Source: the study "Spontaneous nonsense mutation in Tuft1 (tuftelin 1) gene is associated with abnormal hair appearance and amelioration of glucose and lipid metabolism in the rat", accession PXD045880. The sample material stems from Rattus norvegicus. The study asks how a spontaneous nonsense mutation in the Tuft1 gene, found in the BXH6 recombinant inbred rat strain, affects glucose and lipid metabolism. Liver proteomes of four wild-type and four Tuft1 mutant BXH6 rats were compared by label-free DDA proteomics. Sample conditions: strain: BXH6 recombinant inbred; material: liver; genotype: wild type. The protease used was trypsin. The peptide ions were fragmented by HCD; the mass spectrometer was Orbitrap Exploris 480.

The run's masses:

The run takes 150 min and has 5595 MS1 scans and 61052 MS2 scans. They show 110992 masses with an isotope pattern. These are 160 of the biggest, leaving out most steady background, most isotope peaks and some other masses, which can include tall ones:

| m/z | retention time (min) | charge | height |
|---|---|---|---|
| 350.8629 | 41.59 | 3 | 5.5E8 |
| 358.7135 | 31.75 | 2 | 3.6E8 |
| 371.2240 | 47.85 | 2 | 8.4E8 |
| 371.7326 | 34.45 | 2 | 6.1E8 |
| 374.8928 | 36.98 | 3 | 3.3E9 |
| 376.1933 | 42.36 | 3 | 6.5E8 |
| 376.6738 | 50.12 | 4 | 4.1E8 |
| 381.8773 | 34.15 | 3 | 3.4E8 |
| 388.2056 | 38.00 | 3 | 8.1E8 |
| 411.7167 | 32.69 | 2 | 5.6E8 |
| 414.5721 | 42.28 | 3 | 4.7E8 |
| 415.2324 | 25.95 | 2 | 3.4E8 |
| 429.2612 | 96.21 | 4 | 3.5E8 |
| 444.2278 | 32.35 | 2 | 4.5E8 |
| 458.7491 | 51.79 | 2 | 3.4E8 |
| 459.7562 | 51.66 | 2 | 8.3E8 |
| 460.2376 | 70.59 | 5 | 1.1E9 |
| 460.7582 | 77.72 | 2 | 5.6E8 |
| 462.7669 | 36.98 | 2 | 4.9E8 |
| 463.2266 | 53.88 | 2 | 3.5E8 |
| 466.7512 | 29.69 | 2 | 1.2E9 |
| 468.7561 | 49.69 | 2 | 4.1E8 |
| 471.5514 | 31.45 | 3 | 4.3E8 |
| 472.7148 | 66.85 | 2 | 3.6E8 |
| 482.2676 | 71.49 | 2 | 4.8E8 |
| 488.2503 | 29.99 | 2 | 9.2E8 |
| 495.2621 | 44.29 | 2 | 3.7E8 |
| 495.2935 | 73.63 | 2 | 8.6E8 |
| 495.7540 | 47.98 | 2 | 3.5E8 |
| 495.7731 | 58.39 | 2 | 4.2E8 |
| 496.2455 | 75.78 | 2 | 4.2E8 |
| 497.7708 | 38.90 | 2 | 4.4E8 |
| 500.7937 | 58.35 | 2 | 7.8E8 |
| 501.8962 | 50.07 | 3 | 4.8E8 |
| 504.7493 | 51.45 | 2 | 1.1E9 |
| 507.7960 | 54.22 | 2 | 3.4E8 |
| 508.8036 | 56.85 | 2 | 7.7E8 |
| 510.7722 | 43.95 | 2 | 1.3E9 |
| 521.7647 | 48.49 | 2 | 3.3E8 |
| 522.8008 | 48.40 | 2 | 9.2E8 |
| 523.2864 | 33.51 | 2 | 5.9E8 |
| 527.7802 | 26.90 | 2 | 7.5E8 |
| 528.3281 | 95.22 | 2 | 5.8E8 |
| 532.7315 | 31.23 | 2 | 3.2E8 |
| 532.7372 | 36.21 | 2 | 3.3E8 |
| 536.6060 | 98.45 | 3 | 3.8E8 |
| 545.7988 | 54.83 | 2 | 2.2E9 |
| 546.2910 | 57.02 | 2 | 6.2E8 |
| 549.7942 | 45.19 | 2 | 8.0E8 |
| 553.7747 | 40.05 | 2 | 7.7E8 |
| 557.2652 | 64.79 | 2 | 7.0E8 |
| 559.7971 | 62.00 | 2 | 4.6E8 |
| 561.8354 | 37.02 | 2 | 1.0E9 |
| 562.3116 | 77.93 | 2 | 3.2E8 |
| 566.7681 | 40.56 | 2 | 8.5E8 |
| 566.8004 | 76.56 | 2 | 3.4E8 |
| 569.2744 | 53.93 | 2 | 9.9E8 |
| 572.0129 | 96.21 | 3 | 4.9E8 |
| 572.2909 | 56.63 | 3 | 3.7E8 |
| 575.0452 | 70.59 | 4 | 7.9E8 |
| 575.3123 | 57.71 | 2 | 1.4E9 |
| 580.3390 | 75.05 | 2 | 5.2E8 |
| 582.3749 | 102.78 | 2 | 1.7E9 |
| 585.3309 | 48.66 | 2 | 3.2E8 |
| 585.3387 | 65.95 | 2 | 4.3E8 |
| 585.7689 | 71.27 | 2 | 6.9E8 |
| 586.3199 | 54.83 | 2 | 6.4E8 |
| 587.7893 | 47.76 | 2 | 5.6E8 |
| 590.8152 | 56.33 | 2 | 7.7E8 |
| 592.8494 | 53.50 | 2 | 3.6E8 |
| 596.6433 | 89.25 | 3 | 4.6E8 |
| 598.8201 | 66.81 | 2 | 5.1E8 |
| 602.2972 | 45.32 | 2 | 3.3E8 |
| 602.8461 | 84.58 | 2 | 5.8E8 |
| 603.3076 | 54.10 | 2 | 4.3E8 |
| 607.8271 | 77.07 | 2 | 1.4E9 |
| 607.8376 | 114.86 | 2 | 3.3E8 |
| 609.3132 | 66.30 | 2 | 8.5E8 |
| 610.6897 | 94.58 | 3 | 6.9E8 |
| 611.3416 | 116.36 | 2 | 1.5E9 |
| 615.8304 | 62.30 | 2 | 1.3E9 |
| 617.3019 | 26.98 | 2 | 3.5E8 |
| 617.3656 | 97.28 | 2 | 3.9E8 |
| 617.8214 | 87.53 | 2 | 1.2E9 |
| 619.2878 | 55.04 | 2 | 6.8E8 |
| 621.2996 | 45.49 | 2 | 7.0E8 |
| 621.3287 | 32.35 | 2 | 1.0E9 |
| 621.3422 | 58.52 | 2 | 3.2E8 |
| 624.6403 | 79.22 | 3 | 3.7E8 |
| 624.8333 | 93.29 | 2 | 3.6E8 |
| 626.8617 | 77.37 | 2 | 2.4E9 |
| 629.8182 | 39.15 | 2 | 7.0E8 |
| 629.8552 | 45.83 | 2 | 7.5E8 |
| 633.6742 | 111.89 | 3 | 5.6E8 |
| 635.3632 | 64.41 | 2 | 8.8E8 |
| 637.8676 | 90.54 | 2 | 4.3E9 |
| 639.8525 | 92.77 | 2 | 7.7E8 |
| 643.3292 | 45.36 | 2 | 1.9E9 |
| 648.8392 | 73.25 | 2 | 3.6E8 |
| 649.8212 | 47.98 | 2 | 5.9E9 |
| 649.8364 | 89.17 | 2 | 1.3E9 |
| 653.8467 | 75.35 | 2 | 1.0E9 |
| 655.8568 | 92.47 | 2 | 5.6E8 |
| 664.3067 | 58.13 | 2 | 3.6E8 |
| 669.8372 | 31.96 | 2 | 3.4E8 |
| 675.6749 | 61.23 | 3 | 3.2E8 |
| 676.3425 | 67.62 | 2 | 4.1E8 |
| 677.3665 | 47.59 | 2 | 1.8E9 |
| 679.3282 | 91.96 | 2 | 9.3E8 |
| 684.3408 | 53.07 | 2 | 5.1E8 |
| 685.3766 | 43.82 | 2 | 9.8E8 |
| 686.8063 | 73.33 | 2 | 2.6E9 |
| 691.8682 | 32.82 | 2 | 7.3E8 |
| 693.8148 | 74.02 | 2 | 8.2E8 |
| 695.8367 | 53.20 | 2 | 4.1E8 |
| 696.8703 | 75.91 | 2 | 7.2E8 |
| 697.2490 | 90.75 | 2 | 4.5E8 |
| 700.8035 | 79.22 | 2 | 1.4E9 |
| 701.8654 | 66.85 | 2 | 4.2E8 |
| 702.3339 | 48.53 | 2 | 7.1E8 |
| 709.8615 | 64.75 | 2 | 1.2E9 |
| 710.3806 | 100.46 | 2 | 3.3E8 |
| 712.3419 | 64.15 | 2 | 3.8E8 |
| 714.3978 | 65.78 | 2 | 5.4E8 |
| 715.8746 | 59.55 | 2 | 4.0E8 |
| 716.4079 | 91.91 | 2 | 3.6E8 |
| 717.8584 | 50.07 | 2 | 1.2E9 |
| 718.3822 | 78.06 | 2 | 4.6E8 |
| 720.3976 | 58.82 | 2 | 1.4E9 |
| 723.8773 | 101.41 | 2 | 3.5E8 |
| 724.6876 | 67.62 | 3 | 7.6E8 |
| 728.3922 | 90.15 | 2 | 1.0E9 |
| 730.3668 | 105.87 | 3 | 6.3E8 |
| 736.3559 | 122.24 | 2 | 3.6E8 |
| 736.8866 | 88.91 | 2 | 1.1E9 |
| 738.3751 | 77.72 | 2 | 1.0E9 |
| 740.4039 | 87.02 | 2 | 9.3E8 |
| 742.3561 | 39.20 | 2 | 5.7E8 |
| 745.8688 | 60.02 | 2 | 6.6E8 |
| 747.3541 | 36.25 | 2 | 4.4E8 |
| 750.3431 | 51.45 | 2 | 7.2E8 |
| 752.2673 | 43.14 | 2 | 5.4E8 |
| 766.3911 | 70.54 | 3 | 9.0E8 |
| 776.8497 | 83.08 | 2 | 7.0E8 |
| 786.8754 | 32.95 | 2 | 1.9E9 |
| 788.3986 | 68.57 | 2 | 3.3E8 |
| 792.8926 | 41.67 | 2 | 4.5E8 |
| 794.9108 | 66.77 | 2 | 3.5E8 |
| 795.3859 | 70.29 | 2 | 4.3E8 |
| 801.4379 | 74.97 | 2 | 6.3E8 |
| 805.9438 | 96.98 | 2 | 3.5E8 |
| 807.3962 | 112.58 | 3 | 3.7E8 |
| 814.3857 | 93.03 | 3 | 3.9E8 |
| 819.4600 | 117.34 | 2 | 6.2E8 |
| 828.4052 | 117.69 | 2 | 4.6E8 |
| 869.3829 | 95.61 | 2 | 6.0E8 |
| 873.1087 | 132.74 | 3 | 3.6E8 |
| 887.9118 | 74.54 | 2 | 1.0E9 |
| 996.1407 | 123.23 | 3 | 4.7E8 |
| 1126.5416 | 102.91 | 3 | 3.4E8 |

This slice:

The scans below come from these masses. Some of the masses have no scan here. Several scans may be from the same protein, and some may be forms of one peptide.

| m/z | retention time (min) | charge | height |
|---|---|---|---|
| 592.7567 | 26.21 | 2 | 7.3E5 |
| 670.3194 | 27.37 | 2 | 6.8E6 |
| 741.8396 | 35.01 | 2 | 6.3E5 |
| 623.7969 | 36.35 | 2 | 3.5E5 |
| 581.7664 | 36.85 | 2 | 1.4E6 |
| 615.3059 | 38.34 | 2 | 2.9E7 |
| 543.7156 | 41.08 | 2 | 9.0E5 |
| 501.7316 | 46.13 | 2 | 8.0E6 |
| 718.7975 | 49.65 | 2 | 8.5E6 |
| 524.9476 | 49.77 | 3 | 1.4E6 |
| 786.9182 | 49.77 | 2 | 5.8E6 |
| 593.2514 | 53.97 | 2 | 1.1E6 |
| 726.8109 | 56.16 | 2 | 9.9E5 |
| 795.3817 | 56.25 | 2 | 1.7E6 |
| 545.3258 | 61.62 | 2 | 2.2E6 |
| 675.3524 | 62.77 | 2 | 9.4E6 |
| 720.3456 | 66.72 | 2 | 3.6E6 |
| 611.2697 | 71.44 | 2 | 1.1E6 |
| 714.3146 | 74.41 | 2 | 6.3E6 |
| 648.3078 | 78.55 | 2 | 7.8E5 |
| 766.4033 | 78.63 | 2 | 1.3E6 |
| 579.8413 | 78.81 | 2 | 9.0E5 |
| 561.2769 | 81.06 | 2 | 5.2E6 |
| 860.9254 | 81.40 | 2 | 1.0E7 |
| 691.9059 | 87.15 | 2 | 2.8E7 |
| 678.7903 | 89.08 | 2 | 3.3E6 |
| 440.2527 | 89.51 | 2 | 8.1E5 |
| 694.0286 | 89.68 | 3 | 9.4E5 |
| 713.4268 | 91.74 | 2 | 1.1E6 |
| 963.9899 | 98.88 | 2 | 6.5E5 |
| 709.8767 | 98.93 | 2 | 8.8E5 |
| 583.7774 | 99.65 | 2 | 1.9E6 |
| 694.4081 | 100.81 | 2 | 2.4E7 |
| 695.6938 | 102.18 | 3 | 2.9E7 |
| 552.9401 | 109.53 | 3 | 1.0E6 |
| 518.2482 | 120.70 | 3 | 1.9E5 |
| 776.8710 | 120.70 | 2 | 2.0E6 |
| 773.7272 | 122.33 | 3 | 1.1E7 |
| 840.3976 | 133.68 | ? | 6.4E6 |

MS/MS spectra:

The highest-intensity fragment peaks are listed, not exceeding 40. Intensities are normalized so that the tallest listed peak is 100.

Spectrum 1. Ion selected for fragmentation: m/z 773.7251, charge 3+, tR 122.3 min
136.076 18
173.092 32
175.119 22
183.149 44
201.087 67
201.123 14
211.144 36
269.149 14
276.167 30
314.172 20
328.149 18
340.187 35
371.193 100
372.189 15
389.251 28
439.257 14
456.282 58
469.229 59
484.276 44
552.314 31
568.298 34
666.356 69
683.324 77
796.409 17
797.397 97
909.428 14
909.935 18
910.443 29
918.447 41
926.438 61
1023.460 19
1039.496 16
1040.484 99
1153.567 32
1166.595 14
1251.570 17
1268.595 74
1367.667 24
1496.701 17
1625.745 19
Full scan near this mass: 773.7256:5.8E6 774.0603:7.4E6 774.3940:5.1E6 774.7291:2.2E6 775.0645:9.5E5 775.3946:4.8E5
Assignment: AELGIPLEEVDLNEMNYLTR
Chance of being right: 99%
Lower-ranked matches: none
Matched peaks: {"y1": 175.119, "y2": 276.167, "y3": 389.251, "y4": 552.314, "y5": 666.356, "y6": 797.397, "y7": 926.438, "y8": 1040.484, "y9": 1153.567, "y10": 1268.595, "y11": 1367.667, "y12": 1496.701, "y13": 1625.745, "y15^2": 918.447, "b2": 201.087, "b3": 314.172, "b4": 371.193, "b5": 484.276, "b11": 1166.595, "y8-17": 1023.460, "y10-17": 1251.570, "y15-17^2": 909.935, "a2": 173.092, "a5": 456.282, "internal-IP-28": 183.149, "internal-IP": 211.144, "internal-PLE": 340.187, "internal-PLEE": 469.229, "internal-PLEEV": 568.298, "internal-PLEEVD": 683.324, "immonium Y": 136.076, "y15-17^2 isotope": 910.443}

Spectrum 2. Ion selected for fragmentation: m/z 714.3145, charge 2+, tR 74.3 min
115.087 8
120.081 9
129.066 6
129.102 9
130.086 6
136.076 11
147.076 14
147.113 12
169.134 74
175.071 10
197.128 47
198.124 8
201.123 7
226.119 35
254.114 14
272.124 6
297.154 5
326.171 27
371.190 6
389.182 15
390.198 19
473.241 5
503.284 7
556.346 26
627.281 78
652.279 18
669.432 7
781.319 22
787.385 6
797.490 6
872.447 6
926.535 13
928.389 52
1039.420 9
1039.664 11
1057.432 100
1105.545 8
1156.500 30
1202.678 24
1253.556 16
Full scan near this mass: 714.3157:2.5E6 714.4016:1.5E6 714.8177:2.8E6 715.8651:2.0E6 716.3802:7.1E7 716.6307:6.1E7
Assignment: SSPVEFEC(mmts)INEK
Chance of being right: 99%
Lower-ranked matches: none
Matched peaks: {"y1": 147.113, "y3": 390.198, "y4": 503.284, "y5": 652.279, "y6": 781.319, "y7": 928.389, "y8": 1057.432, "y9": 1156.500, "y10": 1253.556, "y10^2": 627.281, "b2": 175.071, "b3": 272.124, "b4": 371.190, "y1-18": 129.102, "y1-17": 130.086, "y8-18": 1039.420, "b3-18": 254.114, "a2": 147.076, "internal-PV-28": 169.134, "internal-PV": 197.128, "internal-PVE": 326.171, "internal-PVEF": 473.241, "immonium F": 120.081}

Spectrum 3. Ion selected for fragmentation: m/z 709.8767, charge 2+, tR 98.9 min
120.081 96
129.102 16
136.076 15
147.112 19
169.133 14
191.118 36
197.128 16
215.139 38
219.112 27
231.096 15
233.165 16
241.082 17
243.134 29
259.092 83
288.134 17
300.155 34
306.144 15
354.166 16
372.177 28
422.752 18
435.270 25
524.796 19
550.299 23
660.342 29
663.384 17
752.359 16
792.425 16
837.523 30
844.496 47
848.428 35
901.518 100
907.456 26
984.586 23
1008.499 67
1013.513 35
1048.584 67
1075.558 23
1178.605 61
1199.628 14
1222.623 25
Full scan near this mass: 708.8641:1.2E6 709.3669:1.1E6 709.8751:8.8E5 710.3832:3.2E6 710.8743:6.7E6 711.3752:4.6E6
Assignment: VPFNINFDSLPR
Chance of being right: 90%
Lower-ranked matches: none
Matched peaks: {"y7": 848.428, "y9": 1075.558, "y10": 1222.623, "y11^2": 660.342, "b2": 197.128, "a2": 169.133, "immonium F": 120.081}

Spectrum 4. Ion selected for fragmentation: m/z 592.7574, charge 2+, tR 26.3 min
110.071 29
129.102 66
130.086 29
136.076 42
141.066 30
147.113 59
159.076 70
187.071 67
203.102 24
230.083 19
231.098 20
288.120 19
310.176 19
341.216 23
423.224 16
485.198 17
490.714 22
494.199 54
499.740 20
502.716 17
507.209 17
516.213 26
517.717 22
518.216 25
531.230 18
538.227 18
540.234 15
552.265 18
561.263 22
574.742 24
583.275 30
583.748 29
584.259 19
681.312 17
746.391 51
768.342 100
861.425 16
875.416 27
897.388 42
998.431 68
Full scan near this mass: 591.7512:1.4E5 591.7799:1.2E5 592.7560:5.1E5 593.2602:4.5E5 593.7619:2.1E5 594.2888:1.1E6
Assignment: GETESEEFEK
Chance of being right: 90%
Lower-ranked matches: none
Matched peaks: {"y1": 147.113, "y3": 423.224, "y4": 552.265, "y5": 681.312, "y6": 768.342, "y7": 897.388, "y8": 998.431, "b2": 187.071, "b3": 288.120, "y1-18": 129.102, "y1-17": 130.086, "y8-18^2": 490.714, "a2": 159.076, "prec-18^2": 583.748, "internal-ET-28": 203.102, "internal-ET": 231.098}

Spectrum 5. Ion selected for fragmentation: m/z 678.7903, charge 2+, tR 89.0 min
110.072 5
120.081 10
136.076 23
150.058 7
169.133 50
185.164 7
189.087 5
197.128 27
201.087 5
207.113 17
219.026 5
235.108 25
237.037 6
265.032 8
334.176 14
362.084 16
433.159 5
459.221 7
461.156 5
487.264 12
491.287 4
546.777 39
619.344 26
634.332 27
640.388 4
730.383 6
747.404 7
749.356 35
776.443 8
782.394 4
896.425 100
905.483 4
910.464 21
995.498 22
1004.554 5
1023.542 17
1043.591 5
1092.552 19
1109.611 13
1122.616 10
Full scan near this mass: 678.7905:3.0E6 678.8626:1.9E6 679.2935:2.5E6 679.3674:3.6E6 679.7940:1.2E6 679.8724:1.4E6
Assignment: C(mmts)DPVFDFGTGPR
Chance of being right: 99%
Lower-ranked matches: none
Matched peaks: {"y5": 487.264, "y6": 634.332, "y7": 749.356, "y8": 896.425, "y9": 995.498, "y10": 1092.552, "y10^2": 546.777, "b2": 265.032, "b3": 362.084, "b4": 461.156, "a2": 237.037, "a4": 433.159, "internal-PV-28": 169.133, "internal-PV": 197.128, "immonium F": 120.081}

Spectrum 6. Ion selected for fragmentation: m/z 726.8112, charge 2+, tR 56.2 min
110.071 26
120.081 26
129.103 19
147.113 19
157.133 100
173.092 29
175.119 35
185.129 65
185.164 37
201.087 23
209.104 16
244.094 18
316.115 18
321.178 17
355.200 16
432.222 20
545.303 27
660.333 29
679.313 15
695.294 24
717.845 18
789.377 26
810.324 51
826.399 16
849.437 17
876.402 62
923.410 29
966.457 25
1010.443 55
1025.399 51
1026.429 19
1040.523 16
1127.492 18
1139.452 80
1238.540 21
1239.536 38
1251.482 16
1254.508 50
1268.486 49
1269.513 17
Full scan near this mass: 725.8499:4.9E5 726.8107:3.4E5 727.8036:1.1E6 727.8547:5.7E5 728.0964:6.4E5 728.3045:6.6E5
Assignment: ALENC(mmts)SEDLQER
Chance of being right: 99%
Lower-ranked matches: none
Matched peaks: {"y1": 175.119, "y3": 432.222, "y4": 545.303, "y5": 660.333, "y6": 789.377, "y7": 876.402, "y8": 1025.399, "y9": 1139.452, "y10": 1268.486, "b2": 185.129, "y10-17": 1251.482, "a2": 157.133, "internal-EN": 244.094}
Likely co-fragmented peptide: AEDESLDEFEDR, 2+, precursor 727.80. Ions: b2 201.087, b3 316.115, y6 810.324, y7 923.410, y8 1010.443, y10 1254.508

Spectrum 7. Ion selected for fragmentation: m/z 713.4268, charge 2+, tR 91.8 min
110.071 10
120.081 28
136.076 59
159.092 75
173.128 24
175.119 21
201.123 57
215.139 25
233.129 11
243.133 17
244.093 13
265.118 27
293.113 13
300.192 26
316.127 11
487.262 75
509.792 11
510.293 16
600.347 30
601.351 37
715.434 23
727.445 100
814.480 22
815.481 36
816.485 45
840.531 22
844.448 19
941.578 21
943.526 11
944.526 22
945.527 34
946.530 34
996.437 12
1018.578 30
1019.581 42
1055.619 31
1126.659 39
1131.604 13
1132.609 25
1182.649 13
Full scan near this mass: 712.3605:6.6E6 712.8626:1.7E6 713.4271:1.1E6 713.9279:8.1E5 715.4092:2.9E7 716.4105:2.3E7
Assignment: SLVANTLPLLQTR
Chance of being right: 99%
Lower-ranked matches: none
Matched peaks: {"y1": 175.119, "y6": 727.445, "y7": 840.531, "y8": 941.578, "y9": 1055.619, "y10": 1126.659, "b2": 201.123, "b3": 300.192, "a2": 173.128}

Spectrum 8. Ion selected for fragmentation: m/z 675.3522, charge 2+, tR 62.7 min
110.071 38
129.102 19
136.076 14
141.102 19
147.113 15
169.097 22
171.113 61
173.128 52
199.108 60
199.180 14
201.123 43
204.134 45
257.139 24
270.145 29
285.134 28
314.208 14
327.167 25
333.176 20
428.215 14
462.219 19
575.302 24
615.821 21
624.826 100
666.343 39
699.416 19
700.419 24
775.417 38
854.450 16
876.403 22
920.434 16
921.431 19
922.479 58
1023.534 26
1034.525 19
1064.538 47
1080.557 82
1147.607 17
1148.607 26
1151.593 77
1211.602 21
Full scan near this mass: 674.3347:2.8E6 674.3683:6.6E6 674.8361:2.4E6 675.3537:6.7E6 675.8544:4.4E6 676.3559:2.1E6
Assignment: TPAGTFVTLEEGK
Chance of being right: 99%
Lower-ranked matches: none
Matched peaks: {"y1": 147.113, "y2": 204.134, "y3": 333.176, "y4": 462.219, "y5": 575.302, "y7": 775.417, "y8": 922.479, "y9": 1023.534, "y10": 1080.557, "y11": 1151.593, "y12^2": 624.826, "b2": 199.108, "b3": 270.145, "b4": 327.167, "b5": 428.215, "y1-18": 129.102, "y12-18^2": 615.821, "a2": 171.113, "prec-18^2": 666.343, "internal-PA-28": 141.102, "internal-PA": 169.097, "internal-VT-28": 173.128, "internal-VT": 201.123, "internal-VTL": 314.208}

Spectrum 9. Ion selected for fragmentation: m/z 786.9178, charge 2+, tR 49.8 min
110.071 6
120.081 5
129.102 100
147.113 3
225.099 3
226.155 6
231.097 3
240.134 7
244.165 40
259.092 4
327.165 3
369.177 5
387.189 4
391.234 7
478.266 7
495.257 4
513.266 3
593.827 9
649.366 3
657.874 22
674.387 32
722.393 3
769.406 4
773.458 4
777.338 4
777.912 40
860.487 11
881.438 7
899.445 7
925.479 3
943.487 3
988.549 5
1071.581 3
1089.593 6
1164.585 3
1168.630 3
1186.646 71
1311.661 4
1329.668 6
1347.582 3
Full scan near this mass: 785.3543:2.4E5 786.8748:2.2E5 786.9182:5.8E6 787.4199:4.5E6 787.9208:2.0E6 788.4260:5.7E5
Assignment: EEKPTQSVPVSFPK
Chance of being right: 99%
Lower-ranked matches: none
Matched peaks: {"y1": 147.113, "y2": 244.165, "y3": 391.234, "y4": 478.266, "y6": 674.387, "y7": 773.458, "y8": 860.487, "y9": 988.549, "y10": 1089.593, "y11": 1186.646, "y11^2": 593.827, "y12^2": 657.874, "y13^2": 722.393, "b2": 259.092, "b3": 387.189, "b8": 899.445, "b12": 1329.668, "y1-18": 129.102, "y2-18": 226.155, "y10-18": 1071.581, "y11-18": 1168.630, "y12-17^2": 649.366, "b3-18": 369.177, "b8-18": 881.438, "b11-18": 1164.585, "b12-18": 1311.661, "a2": 231.097, "prec-18^2": 777.912, "internal-PTQ": 327.165, "internal-PTQSV": 513.266, "immonium F": 120.081}

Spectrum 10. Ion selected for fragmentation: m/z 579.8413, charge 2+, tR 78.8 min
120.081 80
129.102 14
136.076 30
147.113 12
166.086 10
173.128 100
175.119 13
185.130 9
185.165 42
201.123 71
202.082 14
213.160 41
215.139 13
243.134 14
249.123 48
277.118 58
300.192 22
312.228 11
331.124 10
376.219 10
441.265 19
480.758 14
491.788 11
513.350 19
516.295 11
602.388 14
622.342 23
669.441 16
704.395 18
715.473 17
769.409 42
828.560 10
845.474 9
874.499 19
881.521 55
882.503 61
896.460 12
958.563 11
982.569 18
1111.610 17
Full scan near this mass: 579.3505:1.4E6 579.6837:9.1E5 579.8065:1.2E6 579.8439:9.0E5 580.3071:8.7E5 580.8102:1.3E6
Assignment: SNELLLLTAGK
Chance of being right: 90%
Lower-ranked matches: none
Matched peaks: {"y1": 147.113, "y4": 376.219, "y6": 602.388, "y7": 715.473, "y8": 828.560, "b2": 202.082, "b3": 331.124, "y1-18": 129.102}

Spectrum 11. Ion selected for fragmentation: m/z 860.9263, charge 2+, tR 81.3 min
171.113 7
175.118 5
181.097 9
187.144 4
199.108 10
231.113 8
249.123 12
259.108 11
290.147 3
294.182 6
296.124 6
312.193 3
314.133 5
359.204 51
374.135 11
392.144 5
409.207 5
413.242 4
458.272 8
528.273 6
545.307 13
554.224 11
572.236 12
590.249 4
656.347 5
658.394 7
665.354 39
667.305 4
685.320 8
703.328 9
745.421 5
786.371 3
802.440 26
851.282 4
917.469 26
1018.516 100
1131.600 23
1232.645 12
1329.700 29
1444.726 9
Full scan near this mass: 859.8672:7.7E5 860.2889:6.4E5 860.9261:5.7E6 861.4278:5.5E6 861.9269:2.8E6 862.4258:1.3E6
Assignment: EFDPTITDGSLSVPSR
Chance of being right: 99%
Lower-ranked matches: none
Matched peaks: {"y1": 175.118, "y3": 359.204, "y4": 458.272, "y5": 545.307, "y6": 658.394, "y7": 745.421, "y8": 802.440, "y9": 917.469, "y10": 1018.516, "y11": 1131.600, "y12": 1232.645, "y13": 1329.700, "y13^2": 665.354, "y14": 1444.726, "b3": 392.144, "b5": 590.249, "b6": 703.328, "y5-17": 528.273, "y13-18^2": 656.347, "b2-18": 259.108, "b3-18": 374.135, "b5-18": 572.236, "b6-18": 685.320, "b7-18": 786.371, "a2": 249.123, "internal-PT-28": 171.113, "internal-PT-18": 181.097, "internal-PT": 199.108, "internal-PTI-18": 294.182, "internal-DPT-18": 296.124, "internal-PTI": 312.193, "internal-DPT": 314.133, "internal-PTIT": 413.242}

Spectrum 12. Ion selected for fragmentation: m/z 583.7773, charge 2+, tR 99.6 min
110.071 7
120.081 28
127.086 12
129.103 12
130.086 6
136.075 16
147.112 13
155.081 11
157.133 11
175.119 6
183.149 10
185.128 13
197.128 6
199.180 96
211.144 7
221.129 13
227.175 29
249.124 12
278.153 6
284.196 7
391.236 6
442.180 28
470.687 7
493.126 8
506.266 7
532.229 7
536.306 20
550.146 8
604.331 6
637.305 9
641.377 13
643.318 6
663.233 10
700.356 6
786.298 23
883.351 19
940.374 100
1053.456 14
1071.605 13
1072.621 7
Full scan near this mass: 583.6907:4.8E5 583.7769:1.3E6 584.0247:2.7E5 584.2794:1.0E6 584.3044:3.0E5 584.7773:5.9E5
Assignment: LLGPC(mmts)MDIMK
Chance of being right: 99%
Lower-ranked matches: none
Matched peaks: {"y1": 147.112, "y2": 278.153, "y3": 391.236, "y4": 506.266, "y5": 637.305, "y6": 786.298, "y7": 883.351, "y7^2": 442.180, "y8": 940.374, "y8^2": 470.687, "y9": 1053.456, "b2": 227.175, "b3": 284.196, "y1-18": 129.103, "y1-17": 130.086, "a2": 199.180, "internal-GP-28": 127.086, "internal-GP": 155.081, "internal-PC(mmts)MD": 493.126}

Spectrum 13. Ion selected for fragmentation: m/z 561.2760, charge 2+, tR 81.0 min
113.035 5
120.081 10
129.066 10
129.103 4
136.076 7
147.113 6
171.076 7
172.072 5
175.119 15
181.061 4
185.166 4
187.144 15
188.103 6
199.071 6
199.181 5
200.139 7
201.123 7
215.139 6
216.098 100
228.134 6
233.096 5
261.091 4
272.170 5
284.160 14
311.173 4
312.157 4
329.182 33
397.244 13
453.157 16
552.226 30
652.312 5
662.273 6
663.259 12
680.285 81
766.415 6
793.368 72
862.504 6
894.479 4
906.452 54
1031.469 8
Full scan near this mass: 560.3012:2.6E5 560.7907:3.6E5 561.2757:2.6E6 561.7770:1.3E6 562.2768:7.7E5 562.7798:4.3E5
Assignment: TNLLQVC(mmts)ER
Chance of being right: 99%
Lower-ranked matches: none
Matched peaks: {"y1": 175.119, "y3": 453.157, "y4": 552.226, "y5": 680.285, "y6": 793.368, "y7": 906.452, "b2": 216.098, "b3": 329.182, "y5-18": 662.273, "y5-17": 663.259, "b2-17": 199.071, "b3-18": 311.173, "b3-17": 312.157, "a2": 188.103, "internal-NL-28": 200.139, "internal-NL": 228.134}

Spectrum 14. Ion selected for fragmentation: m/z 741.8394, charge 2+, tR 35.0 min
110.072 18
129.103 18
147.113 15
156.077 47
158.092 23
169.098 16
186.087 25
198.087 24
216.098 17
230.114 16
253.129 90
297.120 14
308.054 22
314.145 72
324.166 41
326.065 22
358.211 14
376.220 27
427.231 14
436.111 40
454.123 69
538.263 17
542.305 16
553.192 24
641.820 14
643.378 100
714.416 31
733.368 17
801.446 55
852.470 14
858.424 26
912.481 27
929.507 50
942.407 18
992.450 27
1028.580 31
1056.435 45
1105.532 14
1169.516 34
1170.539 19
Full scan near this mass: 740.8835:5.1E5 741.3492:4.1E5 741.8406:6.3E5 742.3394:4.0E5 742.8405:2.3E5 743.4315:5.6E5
Assignment: NAQLNM(ox)EQDVAPH
Chance of being right: 99%
Lower-ranked matches: none
Matched peaks: {"y1": 156.077, "y2": 253.129, "y3": 324.166, "y5": 538.263, "y8": 942.407, "y9": 1056.435, "y10": 1169.516, "b2": 186.087, "b3": 314.145, "b4": 427.231, "y10-64": 1105.532, "b3-17": 297.120, "a2": 158.092, "immonium H": 110.072}

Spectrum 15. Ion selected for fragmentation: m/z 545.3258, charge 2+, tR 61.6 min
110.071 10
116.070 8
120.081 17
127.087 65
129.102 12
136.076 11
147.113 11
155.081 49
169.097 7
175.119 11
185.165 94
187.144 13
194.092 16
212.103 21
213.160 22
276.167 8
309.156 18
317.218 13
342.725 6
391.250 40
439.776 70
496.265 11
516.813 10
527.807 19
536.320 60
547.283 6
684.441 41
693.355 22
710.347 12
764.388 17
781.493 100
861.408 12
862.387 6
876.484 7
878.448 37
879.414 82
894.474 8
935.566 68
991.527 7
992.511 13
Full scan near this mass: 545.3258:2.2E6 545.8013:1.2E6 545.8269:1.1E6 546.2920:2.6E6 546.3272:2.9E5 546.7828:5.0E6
Assignment: GPGPPPLLVSR
Chance of being right: 99%
Lower-ranked matches: none
Matched peaks: {"y1": 175.119, "y6": 684.441, "y6^2": 342.725, "y7": 781.493, "y7^2": 391.250, "y8^2": 439.776, "y9": 935.566, "y10^2": 516.813, "b2": 155.081, "b3": 212.103, "b4": 309.156, "b3-18": 194.092, "a2": 127.087, "prec-18^2": 536.320, "internal-LV-28": 185.165, "internal-LV": 213.160}

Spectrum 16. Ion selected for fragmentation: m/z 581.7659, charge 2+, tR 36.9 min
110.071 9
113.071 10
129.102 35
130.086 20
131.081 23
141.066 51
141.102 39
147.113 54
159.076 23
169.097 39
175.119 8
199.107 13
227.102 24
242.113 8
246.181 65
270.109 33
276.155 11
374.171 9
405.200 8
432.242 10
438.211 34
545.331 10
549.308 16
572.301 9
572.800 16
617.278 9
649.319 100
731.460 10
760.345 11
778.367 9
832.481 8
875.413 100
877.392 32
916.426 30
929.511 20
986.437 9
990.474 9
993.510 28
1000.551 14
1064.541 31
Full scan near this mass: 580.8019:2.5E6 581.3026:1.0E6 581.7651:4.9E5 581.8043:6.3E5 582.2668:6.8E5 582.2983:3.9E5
Assignment: GTEPEPFEEK
Chance of being right: 99%
Lower-ranked matches: none
Matched peaks: {"y1": 147.113, "y2": 276.155, "y3": 405.200, "y5": 649.319, "y6": 778.367, "y7": 875.413, "y7^2": 438.211, "b2": 159.076, "y1-18": 129.102, "y1-17": 130.086, "y6-18": 760.345, "y8-18": 986.437, "b2-18": 141.066, "b3-18": 270.109, "a2": 131.081, "internal-EP-28": 199.107, "internal-EP": 227.102, "internal-EPF": 374.171}

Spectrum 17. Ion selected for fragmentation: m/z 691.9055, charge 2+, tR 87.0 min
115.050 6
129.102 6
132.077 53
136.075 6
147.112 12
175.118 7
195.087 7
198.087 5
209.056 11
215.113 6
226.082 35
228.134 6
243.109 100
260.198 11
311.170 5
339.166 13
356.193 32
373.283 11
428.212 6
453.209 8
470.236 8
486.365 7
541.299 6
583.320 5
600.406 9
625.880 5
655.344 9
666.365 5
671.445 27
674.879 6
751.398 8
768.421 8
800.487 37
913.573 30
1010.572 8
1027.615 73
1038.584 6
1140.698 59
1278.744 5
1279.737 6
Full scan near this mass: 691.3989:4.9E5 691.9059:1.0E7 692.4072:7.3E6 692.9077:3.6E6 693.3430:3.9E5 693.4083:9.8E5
Assignment: NQLNLEANILLK
Chance of being right: 99%
Lower-ranked matches: none
Matched peaks: {"y1": 147.112, "y2": 260.198, "y3": 373.283, "y4": 486.365, "y5": 600.406, "y6": 671.445, "y7": 800.487, "y8": 913.573, "y9": 1027.615, "y10": 1140.698, "b2": 243.109, "b3": 356.193, "b4": 470.236, "b5": 583.320, "y1-18": 129.102, "y11-18^2": 625.880, "b2-17": 226.082, "b3-17": 339.166, "b4-17": 453.209, "a2": 215.113, "internal-LN": 228.134, "internal-NLEA": 428.212}

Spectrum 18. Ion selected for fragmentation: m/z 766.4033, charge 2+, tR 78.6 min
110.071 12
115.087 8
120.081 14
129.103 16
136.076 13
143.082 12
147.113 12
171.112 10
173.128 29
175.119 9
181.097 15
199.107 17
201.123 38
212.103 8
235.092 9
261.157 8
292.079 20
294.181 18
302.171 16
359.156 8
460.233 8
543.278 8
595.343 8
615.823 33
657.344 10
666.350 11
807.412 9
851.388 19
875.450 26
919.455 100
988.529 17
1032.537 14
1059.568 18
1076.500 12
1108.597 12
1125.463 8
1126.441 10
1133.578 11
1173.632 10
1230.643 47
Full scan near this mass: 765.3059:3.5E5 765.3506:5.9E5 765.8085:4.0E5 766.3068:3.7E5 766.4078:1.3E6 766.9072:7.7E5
Assignment: SLTPTLPMESTLNK
Chance of being right: 99%
Lower-ranked matches: none
Matched peaks: {"y1": 147.113, "y2": 261.157, "y8": 919.455, "y8^2": 460.233, "y9": 1032.537, "y10": 1133.578, "y11": 1230.643, "y11^2": 615.823, "y12^2": 666.350, "b2": 201.123, "b3": 302.171, "y1-18": 129.103, "y12-18^2": 657.344, "b6-18": 595.343, "a2": 173.128, "internal-TP-28": 171.112, "internal-TP-18": 181.097, "internal-TP": 199.107}

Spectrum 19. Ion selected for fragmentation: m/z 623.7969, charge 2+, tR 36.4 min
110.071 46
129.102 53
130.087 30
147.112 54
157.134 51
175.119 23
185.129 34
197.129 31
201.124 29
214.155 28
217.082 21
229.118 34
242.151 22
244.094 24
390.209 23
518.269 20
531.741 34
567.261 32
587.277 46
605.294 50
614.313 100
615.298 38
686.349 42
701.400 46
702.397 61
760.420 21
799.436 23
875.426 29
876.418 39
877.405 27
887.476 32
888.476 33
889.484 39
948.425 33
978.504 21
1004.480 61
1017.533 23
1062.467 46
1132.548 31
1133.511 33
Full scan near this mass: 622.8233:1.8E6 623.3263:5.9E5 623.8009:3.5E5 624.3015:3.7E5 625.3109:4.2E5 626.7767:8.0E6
Assignment: IANC(mmts)IVHSTDK
Chance of being right: 90%
Lower-ranked matches: none
Matched peaks: {"y1": 147.112, "y5": 587.277, "y6": 686.349, "y7": 799.436, "y8": 948.425, "y9": 1062.467, "y9^2": 531.741, "y10": 1133.511, "y10^2": 567.261, "b2": 185.129, "y1-18": 129.102, "y1-17": 130.087, "a2": 157.134, "prec-17^2": 615.298, "immonium H": 110.071}

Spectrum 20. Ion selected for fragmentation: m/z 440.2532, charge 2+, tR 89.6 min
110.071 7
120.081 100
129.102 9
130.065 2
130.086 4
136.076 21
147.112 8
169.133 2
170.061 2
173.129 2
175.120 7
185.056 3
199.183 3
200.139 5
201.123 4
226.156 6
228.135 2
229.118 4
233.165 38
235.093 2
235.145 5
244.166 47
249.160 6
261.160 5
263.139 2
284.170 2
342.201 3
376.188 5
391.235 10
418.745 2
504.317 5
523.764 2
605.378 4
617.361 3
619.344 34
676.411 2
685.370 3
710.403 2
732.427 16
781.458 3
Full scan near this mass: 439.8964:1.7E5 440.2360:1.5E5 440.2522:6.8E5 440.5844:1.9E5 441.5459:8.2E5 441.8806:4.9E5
Assignment: FLDIFPK
Chance of being right: 99%
Lower-ranked matches: none
Matched peaks: {"y1": 147.112, "y2": 244.166, "y3": 391.235, "y4": 504.317, "y5": 619.344, "y6": 732.427, "b2": 261.160, "b3": 376.188, "y1-18": 129.102, "y1-17": 130.086, "y2-18": 226.156, "a2": 233.165, "internal-LD-28": 201.123, "internal-LD": 229.118, "internal-LDI": 342.201, "immonium F": 120.081}

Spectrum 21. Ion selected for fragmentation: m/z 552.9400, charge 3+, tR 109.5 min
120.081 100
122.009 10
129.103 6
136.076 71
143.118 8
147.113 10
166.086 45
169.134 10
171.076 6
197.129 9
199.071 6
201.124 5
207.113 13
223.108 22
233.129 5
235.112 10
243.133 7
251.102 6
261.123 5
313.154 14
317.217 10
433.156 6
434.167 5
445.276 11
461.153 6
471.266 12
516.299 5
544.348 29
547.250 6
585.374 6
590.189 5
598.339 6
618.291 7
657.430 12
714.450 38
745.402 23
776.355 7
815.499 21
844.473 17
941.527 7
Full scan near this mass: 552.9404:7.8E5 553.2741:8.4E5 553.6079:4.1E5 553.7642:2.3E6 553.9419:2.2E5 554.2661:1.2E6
Assignment: ESC(mmts)LEAYTGIVQGLK
Chance of being right: 99%
Lower-ranked matches: none
Matched peaks: {"y1": 147.113, "y3": 317.217, "y4": 445.276, "y5": 544.348, "y6": 657.430, "y7": 714.450, "y8": 815.499, "y1-18": 129.103, "y10-18^2": 516.299, "b2-18": 199.071, "b4-18": 461.153, "b5-18": 590.189, "immonium Y": 136.076}

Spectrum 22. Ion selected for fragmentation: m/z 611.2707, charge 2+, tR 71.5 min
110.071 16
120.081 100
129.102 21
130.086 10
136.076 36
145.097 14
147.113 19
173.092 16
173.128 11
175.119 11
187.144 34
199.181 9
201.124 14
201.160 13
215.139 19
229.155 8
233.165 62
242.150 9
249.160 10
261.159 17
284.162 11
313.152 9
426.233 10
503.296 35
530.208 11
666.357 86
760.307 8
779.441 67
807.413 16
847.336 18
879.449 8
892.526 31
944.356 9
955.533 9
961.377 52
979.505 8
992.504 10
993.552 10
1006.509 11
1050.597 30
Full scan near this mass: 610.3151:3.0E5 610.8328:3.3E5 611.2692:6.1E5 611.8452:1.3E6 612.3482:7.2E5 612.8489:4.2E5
Assignment: FLNSTEFC(mmts)SK
Chance of being right: 99%
Lower-ranked matches: none
Matched peaks: {"y1": 147.113, "y4": 530.208, "y6": 760.307, "y7": 847.336, "y8": 961.377, "b2": 261.159, "y1-18": 129.102, "y1-17": 130.086, "y8-17": 944.356, "a2": 233.165, "immonium F": 120.081}
Likely co-fragmented peptide: ATGTLLYGLASR, 2+, precursor 611.84. Ions: b2 173.092, y1 175.119, y5 503.296, y6 666.357, y7 779.441, y8 892.526, y10 1050.597

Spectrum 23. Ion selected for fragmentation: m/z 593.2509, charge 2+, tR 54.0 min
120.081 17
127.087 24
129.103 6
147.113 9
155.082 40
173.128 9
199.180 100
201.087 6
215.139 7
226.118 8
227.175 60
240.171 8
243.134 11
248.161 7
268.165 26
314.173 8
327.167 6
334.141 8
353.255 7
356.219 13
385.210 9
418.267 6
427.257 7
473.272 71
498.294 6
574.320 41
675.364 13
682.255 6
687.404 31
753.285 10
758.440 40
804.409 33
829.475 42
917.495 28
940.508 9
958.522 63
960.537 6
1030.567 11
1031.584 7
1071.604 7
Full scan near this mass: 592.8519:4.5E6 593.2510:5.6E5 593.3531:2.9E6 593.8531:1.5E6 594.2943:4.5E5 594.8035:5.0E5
Assignment: FADVAGC(mmts)EEAK
Chance of being right: 90%
Lower-ranked matches: none
Matched peaks: {"y1": 147.113, "y6": 682.255, "y7": 753.285, "b3": 334.141, "y1-18": 129.103, "immonium F": 120.081}
Likely co-fragmented peptide: LLEAAITPQTK, 2+, precursor 592.85. Ions: b2 227.175, y2 248.161, b3 356.219, b4 427.257, y4 473.272, b5 498.294, y5 574.320, y6 687.404, y7 758.440, y8 829.475, y9 958.522, y10 1071.604

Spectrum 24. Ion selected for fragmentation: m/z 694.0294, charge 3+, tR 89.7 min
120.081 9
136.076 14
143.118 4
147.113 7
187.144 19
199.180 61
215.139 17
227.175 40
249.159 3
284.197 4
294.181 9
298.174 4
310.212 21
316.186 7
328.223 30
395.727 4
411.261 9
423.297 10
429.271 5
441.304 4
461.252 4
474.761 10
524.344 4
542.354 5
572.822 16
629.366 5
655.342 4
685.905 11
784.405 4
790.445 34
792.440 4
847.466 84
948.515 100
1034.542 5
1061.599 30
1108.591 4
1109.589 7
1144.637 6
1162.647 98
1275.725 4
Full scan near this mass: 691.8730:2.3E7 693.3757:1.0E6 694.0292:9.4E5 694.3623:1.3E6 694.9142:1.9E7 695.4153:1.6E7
Assignment: AVQGLTQGAGYGGQFALWQK
Chance of being right: 60%
Lower-ranked matches: none
Matched peaks: {"y1": 147.113, "y3": 461.252, "y6": 792.440, "y9": 1034.542, "a2": 143.118, "immonium F": 120.081, "immonium Y": 136.076}
Likely co-fragmented peptide: IITLTGPTNAIFK, 2+, precursor 694.91. Ions: b2 227.175, y2 294.181, b3 328.223, b4 441.304, b5 542.354, y7 790.445, y8 847.466, y9 948.515, y10 1061.599, y11 1162.647, y12 1275.725

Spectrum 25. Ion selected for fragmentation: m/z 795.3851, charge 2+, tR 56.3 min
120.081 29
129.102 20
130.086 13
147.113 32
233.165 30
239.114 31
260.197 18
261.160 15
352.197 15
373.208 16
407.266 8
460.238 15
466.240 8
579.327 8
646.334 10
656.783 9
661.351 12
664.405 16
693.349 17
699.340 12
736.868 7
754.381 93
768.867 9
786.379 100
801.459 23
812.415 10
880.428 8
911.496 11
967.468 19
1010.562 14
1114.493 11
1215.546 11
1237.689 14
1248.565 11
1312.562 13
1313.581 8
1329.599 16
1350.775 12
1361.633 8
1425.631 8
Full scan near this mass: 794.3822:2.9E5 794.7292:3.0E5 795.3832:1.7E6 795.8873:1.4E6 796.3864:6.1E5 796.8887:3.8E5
Assignment: FLNTM(ox)SAYSVSPEK
Chance of being right: 99%
Lower-ranked matches: none
Matched peaks: {"y1": 147.113, "y3": 373.208, "y4": 460.238, "y6": 646.334, "y8": 880.428, "y9": 967.468, "y10": 1114.493, "y11": 1215.546, "y12": 1329.599, "b2": 261.160, "y1-18": 129.102, "y1-17": 130.086, "y12-17": 1312.562, "y12-17^2": 656.783, "b13-18": 1425.631, "a2": 233.165, "prec-18^2": 786.379, "immonium F": 120.081}

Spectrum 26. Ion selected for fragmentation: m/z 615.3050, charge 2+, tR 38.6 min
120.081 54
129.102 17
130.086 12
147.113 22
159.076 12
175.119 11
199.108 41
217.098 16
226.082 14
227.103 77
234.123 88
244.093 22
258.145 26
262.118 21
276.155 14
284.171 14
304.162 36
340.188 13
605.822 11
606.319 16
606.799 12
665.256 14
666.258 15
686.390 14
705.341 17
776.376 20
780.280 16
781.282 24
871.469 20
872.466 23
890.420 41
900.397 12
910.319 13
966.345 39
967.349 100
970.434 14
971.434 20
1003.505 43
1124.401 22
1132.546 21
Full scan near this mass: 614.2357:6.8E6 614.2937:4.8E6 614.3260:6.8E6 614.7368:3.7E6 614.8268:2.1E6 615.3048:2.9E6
Assignment: PEINASNLDEK
Chance of being right: 99%
Lower-ranked matches: none
Matched peaks: {"y1": 147.113, "y2": 276.155, "y6": 705.341, "y7": 776.376, "y8": 890.420, "y9": 1003.505, "y10": 1132.546, "b2": 227.103, "b3": 340.188, "y1-18": 129.102, "y1-17": 130.086, "y2-18": 258.145, "a2": 199.108}

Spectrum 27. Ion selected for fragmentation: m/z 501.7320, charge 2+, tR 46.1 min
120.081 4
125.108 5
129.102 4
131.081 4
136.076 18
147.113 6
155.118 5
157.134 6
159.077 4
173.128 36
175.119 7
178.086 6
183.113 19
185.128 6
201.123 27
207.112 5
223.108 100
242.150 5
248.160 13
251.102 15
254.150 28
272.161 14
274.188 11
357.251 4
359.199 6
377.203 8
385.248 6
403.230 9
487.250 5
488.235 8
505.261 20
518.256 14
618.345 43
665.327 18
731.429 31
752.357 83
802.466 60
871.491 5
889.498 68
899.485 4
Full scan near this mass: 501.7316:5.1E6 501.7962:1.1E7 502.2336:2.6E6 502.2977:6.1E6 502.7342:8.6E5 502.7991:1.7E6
Assignment: SYSFDEVR
Chance of being right: 99%
Lower-ranked matches: none
Matched peaks: {"y1": 175.119, "y2": 274.188, "y3": 403.230, "y4": 518.256, "y5": 665.327, "y6": 752.357, "b2": 251.102, "a2": 223.108, "immonium F": 120.081, "immonium Y": 136.076}
Likely co-fragmented peptide: LSALLQETK, 2+, precursor 501.80. Ions: y1 147.113, b2 201.123, y2 248.160, b3 272.161, y3 377.203, y4 505.261, y5 618.345, y6 731.429, y7 802.466, y8 889.498

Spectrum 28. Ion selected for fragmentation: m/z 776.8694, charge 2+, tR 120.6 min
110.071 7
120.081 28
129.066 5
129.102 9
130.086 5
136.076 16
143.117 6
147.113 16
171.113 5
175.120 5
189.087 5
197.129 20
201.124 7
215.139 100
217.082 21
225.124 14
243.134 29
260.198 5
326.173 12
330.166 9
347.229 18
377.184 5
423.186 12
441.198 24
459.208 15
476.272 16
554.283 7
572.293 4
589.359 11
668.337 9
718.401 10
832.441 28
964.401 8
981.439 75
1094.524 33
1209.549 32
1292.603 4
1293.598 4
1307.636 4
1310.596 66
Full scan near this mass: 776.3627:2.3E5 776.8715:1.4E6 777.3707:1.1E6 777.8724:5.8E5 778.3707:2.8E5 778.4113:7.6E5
Assignment: EITDLC(mmts)NELESLK
Chance of being right: 99%
Lower-ranked matches: none
Matched peaks: {"y1": 147.113, "y2": 260.198, "y3": 347.229, "y4": 476.272, "y5": 589.359, "y6": 718.401, "y7": 832.441, "y8": 981.439, "y9": 1094.524, "y10": 1209.549, "y11": 1310.596, "b2": 243.134, "b4": 459.208, "b5": 572.293, "y1-18": 129.102, "y1-17": 130.086, "b2-18": 225.124, "b3-18": 326.173, "b4-18": 441.198, "b5-18": 554.283, "a2": 215.139, "internal-TD-28": 189.087, "internal-SL": 201.124, "internal-TD": 217.082, "internal-ITD": 330.166}

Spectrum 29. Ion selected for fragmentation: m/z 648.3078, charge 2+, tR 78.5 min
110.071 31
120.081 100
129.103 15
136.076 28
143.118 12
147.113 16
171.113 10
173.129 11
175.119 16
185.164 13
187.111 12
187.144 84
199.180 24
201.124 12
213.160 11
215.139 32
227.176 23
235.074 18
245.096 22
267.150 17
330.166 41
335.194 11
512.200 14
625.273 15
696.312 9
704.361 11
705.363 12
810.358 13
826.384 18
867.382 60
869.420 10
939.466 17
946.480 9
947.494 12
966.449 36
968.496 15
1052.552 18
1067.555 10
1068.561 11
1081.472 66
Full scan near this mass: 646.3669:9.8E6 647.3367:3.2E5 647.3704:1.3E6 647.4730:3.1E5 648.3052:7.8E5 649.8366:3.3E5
Assignment: TLDVGNALSTC(mmts)R
Chance of being right: 99%
Lower-ranked matches: none
Matched peaks: {"y1": 175.119, "y4": 512.200, "y5": 625.273, "y6": 696.312, "y7": 810.358, "y8": 867.382, "y9": 966.449, "y10": 1081.472, "b2": 215.139, "b3": 330.166, "a2": 187.144, "internal-LS-28": 173.129, "internal-LS": 201.124}

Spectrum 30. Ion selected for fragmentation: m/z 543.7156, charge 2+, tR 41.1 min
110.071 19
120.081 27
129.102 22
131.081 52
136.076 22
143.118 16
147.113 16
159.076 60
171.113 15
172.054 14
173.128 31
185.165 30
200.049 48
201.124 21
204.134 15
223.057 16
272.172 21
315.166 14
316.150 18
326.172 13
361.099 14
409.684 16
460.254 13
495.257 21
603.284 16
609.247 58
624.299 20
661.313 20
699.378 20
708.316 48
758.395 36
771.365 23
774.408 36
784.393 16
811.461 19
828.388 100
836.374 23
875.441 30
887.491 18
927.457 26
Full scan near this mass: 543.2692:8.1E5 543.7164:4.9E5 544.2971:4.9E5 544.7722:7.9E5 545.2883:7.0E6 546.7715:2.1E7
Assignment: C(mmts)TQVC(mmts)STPR
Chance of being right: 99%
Lower-ranked matches: none
Matched peaks: {"y2": 272.172, "y4": 460.254, "y5": 609.247, "y6": 708.316, "y7": 836.374, "y7-18^2": 409.684, "b3-18": 361.099, "a2": 223.057}
Likely co-fragmented peptide: SAVGFEYQGK, 2+, precursor 543.27. Ions: y1 147.113, b2 159.076, y2 204.134, b4 315.166, y4 495.257, y5 624.299, y6 771.365, y7 828.388, y8 927.457

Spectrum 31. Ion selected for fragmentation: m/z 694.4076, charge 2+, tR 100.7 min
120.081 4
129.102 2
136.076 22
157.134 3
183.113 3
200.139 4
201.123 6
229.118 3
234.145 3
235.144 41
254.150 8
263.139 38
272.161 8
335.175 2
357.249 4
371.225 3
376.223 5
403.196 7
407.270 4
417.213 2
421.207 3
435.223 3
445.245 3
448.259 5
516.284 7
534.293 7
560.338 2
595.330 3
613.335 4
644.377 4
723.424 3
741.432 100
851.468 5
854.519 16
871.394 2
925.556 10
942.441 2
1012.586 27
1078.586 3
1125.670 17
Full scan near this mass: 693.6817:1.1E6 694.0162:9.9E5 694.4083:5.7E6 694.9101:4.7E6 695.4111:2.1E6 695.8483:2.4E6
Assignment: YVISAIPPVLGMK
Chance of being right: 99%
Lower-ranked matches: none
Matched peaks: {"y3": 335.175, "y4": 448.259, "y6": 644.377, "y7": 741.432, "y8": 854.519, "y9": 925.556, "y10": 1012.586, "y11": 1125.670, "b2": 263.139, "b3": 376.223, "b5": 534.293, "y1-18": 129.102, "b4-18": 445.245, "b5-18": 516.284, "a2": 235.144, "internal-IS-18": 183.113, "internal-IS": 201.123, "internal-ISA-18": 254.150, "internal-ISA": 272.161, "internal-PPVLGM": 595.330, "immonium Y": 136.076}

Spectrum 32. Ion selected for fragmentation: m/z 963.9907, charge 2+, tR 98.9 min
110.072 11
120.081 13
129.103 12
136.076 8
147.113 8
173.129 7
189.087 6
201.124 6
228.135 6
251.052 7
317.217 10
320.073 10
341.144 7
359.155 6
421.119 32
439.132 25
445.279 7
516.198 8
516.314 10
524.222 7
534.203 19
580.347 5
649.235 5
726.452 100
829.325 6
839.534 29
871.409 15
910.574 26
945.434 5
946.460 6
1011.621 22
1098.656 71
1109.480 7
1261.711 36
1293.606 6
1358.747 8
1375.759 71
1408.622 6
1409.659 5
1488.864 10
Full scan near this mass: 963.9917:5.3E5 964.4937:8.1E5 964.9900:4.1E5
Assignment: STC(mmts)TINYSTALPLAQGIK
Chance of being right: 99%
Lower-ranked matches: none
Matched peaks: {"y1": 147.113, "y3": 317.217, "y4": 445.279, "y5": 516.314, "y7": 726.452, "y8": 839.534, "y9": 910.574, "y10": 1011.621, "y11": 1098.656, "y12": 1261.711, "y13": 1375.759, "b2": 189.087, "b4": 439.132, "b7": 829.325, "y1-18": 129.103, "y13-17": 1358.747, "b3-18": 320.073, "b4-18": 421.119, "b5-18": 534.203, "b6-17": 649.235, "internal-IN": 228.135, "internal-TC(mmts)": 251.052, "internal-PLAQGI": 580.347, "immonium Y": 136.076}

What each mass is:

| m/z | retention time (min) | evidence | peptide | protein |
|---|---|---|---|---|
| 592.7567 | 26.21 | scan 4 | GETESEEFEK | Cald1 |
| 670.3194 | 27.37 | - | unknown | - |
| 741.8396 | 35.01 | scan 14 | NAQLNM(ox)EQDVAPH | Nampt |
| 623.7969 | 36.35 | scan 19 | IANC(mmts)IVHSTDK | Ppp6r3 |
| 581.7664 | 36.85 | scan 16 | GTEPEPFEEK | Mrpl2 |
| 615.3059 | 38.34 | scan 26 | PEINASNLDEK | Idi1 |
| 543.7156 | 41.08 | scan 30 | C(mmts)TQVC(mmts)STPR | Ktn1 |
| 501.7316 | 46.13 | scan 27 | SYSFDEVR | Nampt |
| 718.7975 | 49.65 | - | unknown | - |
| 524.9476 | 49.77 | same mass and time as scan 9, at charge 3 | EEKPTQSVPVSFPK | Hao2 |
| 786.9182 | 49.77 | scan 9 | EEKPTQSVPVSFPK | Hao2 |
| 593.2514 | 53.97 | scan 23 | FADVAGC(mmts)EEAK | a variant or close relative of Afg3l2 |
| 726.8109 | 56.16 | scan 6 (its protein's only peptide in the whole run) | ALENC(mmts)SEDLQER | Cbr3 (rests on one peptide) |
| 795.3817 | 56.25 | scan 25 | FLNTM(ox)SAYSVSPEK | Acp6 |
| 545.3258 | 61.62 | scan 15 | GPGPPPLLVSR | Pex6 |
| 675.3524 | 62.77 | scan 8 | TPAGTFVTLEEGK | Nampt |
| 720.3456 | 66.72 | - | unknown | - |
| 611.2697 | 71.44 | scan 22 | FLNSTEFC(mmts)SK | Paqr9 |
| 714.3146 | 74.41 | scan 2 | SSPVEFEC(mmts)INEK | Cpne3 |
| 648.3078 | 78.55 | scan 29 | TLDVGNALSTC(mmts)R | Rnf213 |
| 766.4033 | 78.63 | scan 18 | SLTPTLPMESTLNK | Cast |
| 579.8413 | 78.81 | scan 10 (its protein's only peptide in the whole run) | SNELLLLTAGK | C9h2orf69 (rests on one peptide) |
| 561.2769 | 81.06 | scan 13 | TNLLQVC(mmts)ER | Vcl |
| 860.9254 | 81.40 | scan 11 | EFDPTITDGSLSVPSR | Cald1 |
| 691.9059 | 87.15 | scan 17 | NQLNLEANILLK | Hao2 |
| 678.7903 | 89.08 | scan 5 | C(mmts)DPVFDFGTGPR | Eif2a |
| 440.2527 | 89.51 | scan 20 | FLDIFPK | Rnf213 |
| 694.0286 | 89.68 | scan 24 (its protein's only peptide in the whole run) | AVQGLTQGAGYGGQFALWQK (uncertain) | Slc17a3, if the peptide is right (rests on one peptide) |
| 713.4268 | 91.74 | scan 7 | SLVANTLPLLQTR | Rnf213 |
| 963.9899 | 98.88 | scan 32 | STC(mmts)TINYSTALPLAQGIK | Aldh7a1 |
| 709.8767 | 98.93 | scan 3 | VPFNINFDSLPR | Rnf213 |
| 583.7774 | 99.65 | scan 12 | LLGPC(mmts)MDIMK | Prkar2a |
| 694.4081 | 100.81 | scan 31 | YVISAIPPVLGMK | Maob |
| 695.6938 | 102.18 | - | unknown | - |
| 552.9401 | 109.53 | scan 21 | ESC(mmts)LEAYTGIVQGLK | Kpnb1 |
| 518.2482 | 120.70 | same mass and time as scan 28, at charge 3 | EITDLC(mmts)NELESLK | Ktn1 |
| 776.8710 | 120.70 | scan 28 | EITDLC(mmts)NELESLK | Ktn1 |
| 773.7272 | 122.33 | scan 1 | AELGIPLEEVDLNEMNYLTR | Idi1 |
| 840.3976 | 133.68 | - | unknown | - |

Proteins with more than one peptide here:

- Scans 1 and 26: 2 peptides of Isopentenyl-diphosphate Delta-isomerase 1 (Idi1, O35760). These scans cover residues 2-12 and 114-133 of its 227 residues.
- Scans 3, 7, 20 and 29: 4 peptides of Ring finger protein 213 (Rnf213, A0A8I6AKP6). These scans cover residues 2094-2100, 2330-2341, 4306-4317 and 4377-4389 of its 5158 residues.
- Scans 4 and 11: 2 peptides of Non-muscle caldesmon (Cald1, Q62736). These scans cover residues 114-129 and 283-292 of its 531 residues.
- Scans 8, 14 and 27: 3 peptides of Nicotinamide phosphoribosyltransferase (Nampt, Q80Z29). These scans cover residues 435-447, 470-477 and 479-491 of its 491 residues.
- Scans 9 and 17: 2 peptides of 2-Hydroxyacid oxidase 2 (Hao2, Q07523). These scans cover residues 171-182 and 189-202 of its 353 residues.
- Scans 28 and 30: 2 peptides of Kinectin 1 (Ktn1, A0A8I6A4W2). These scans cover residues 894-902 and 981-993 of its 1325 residues.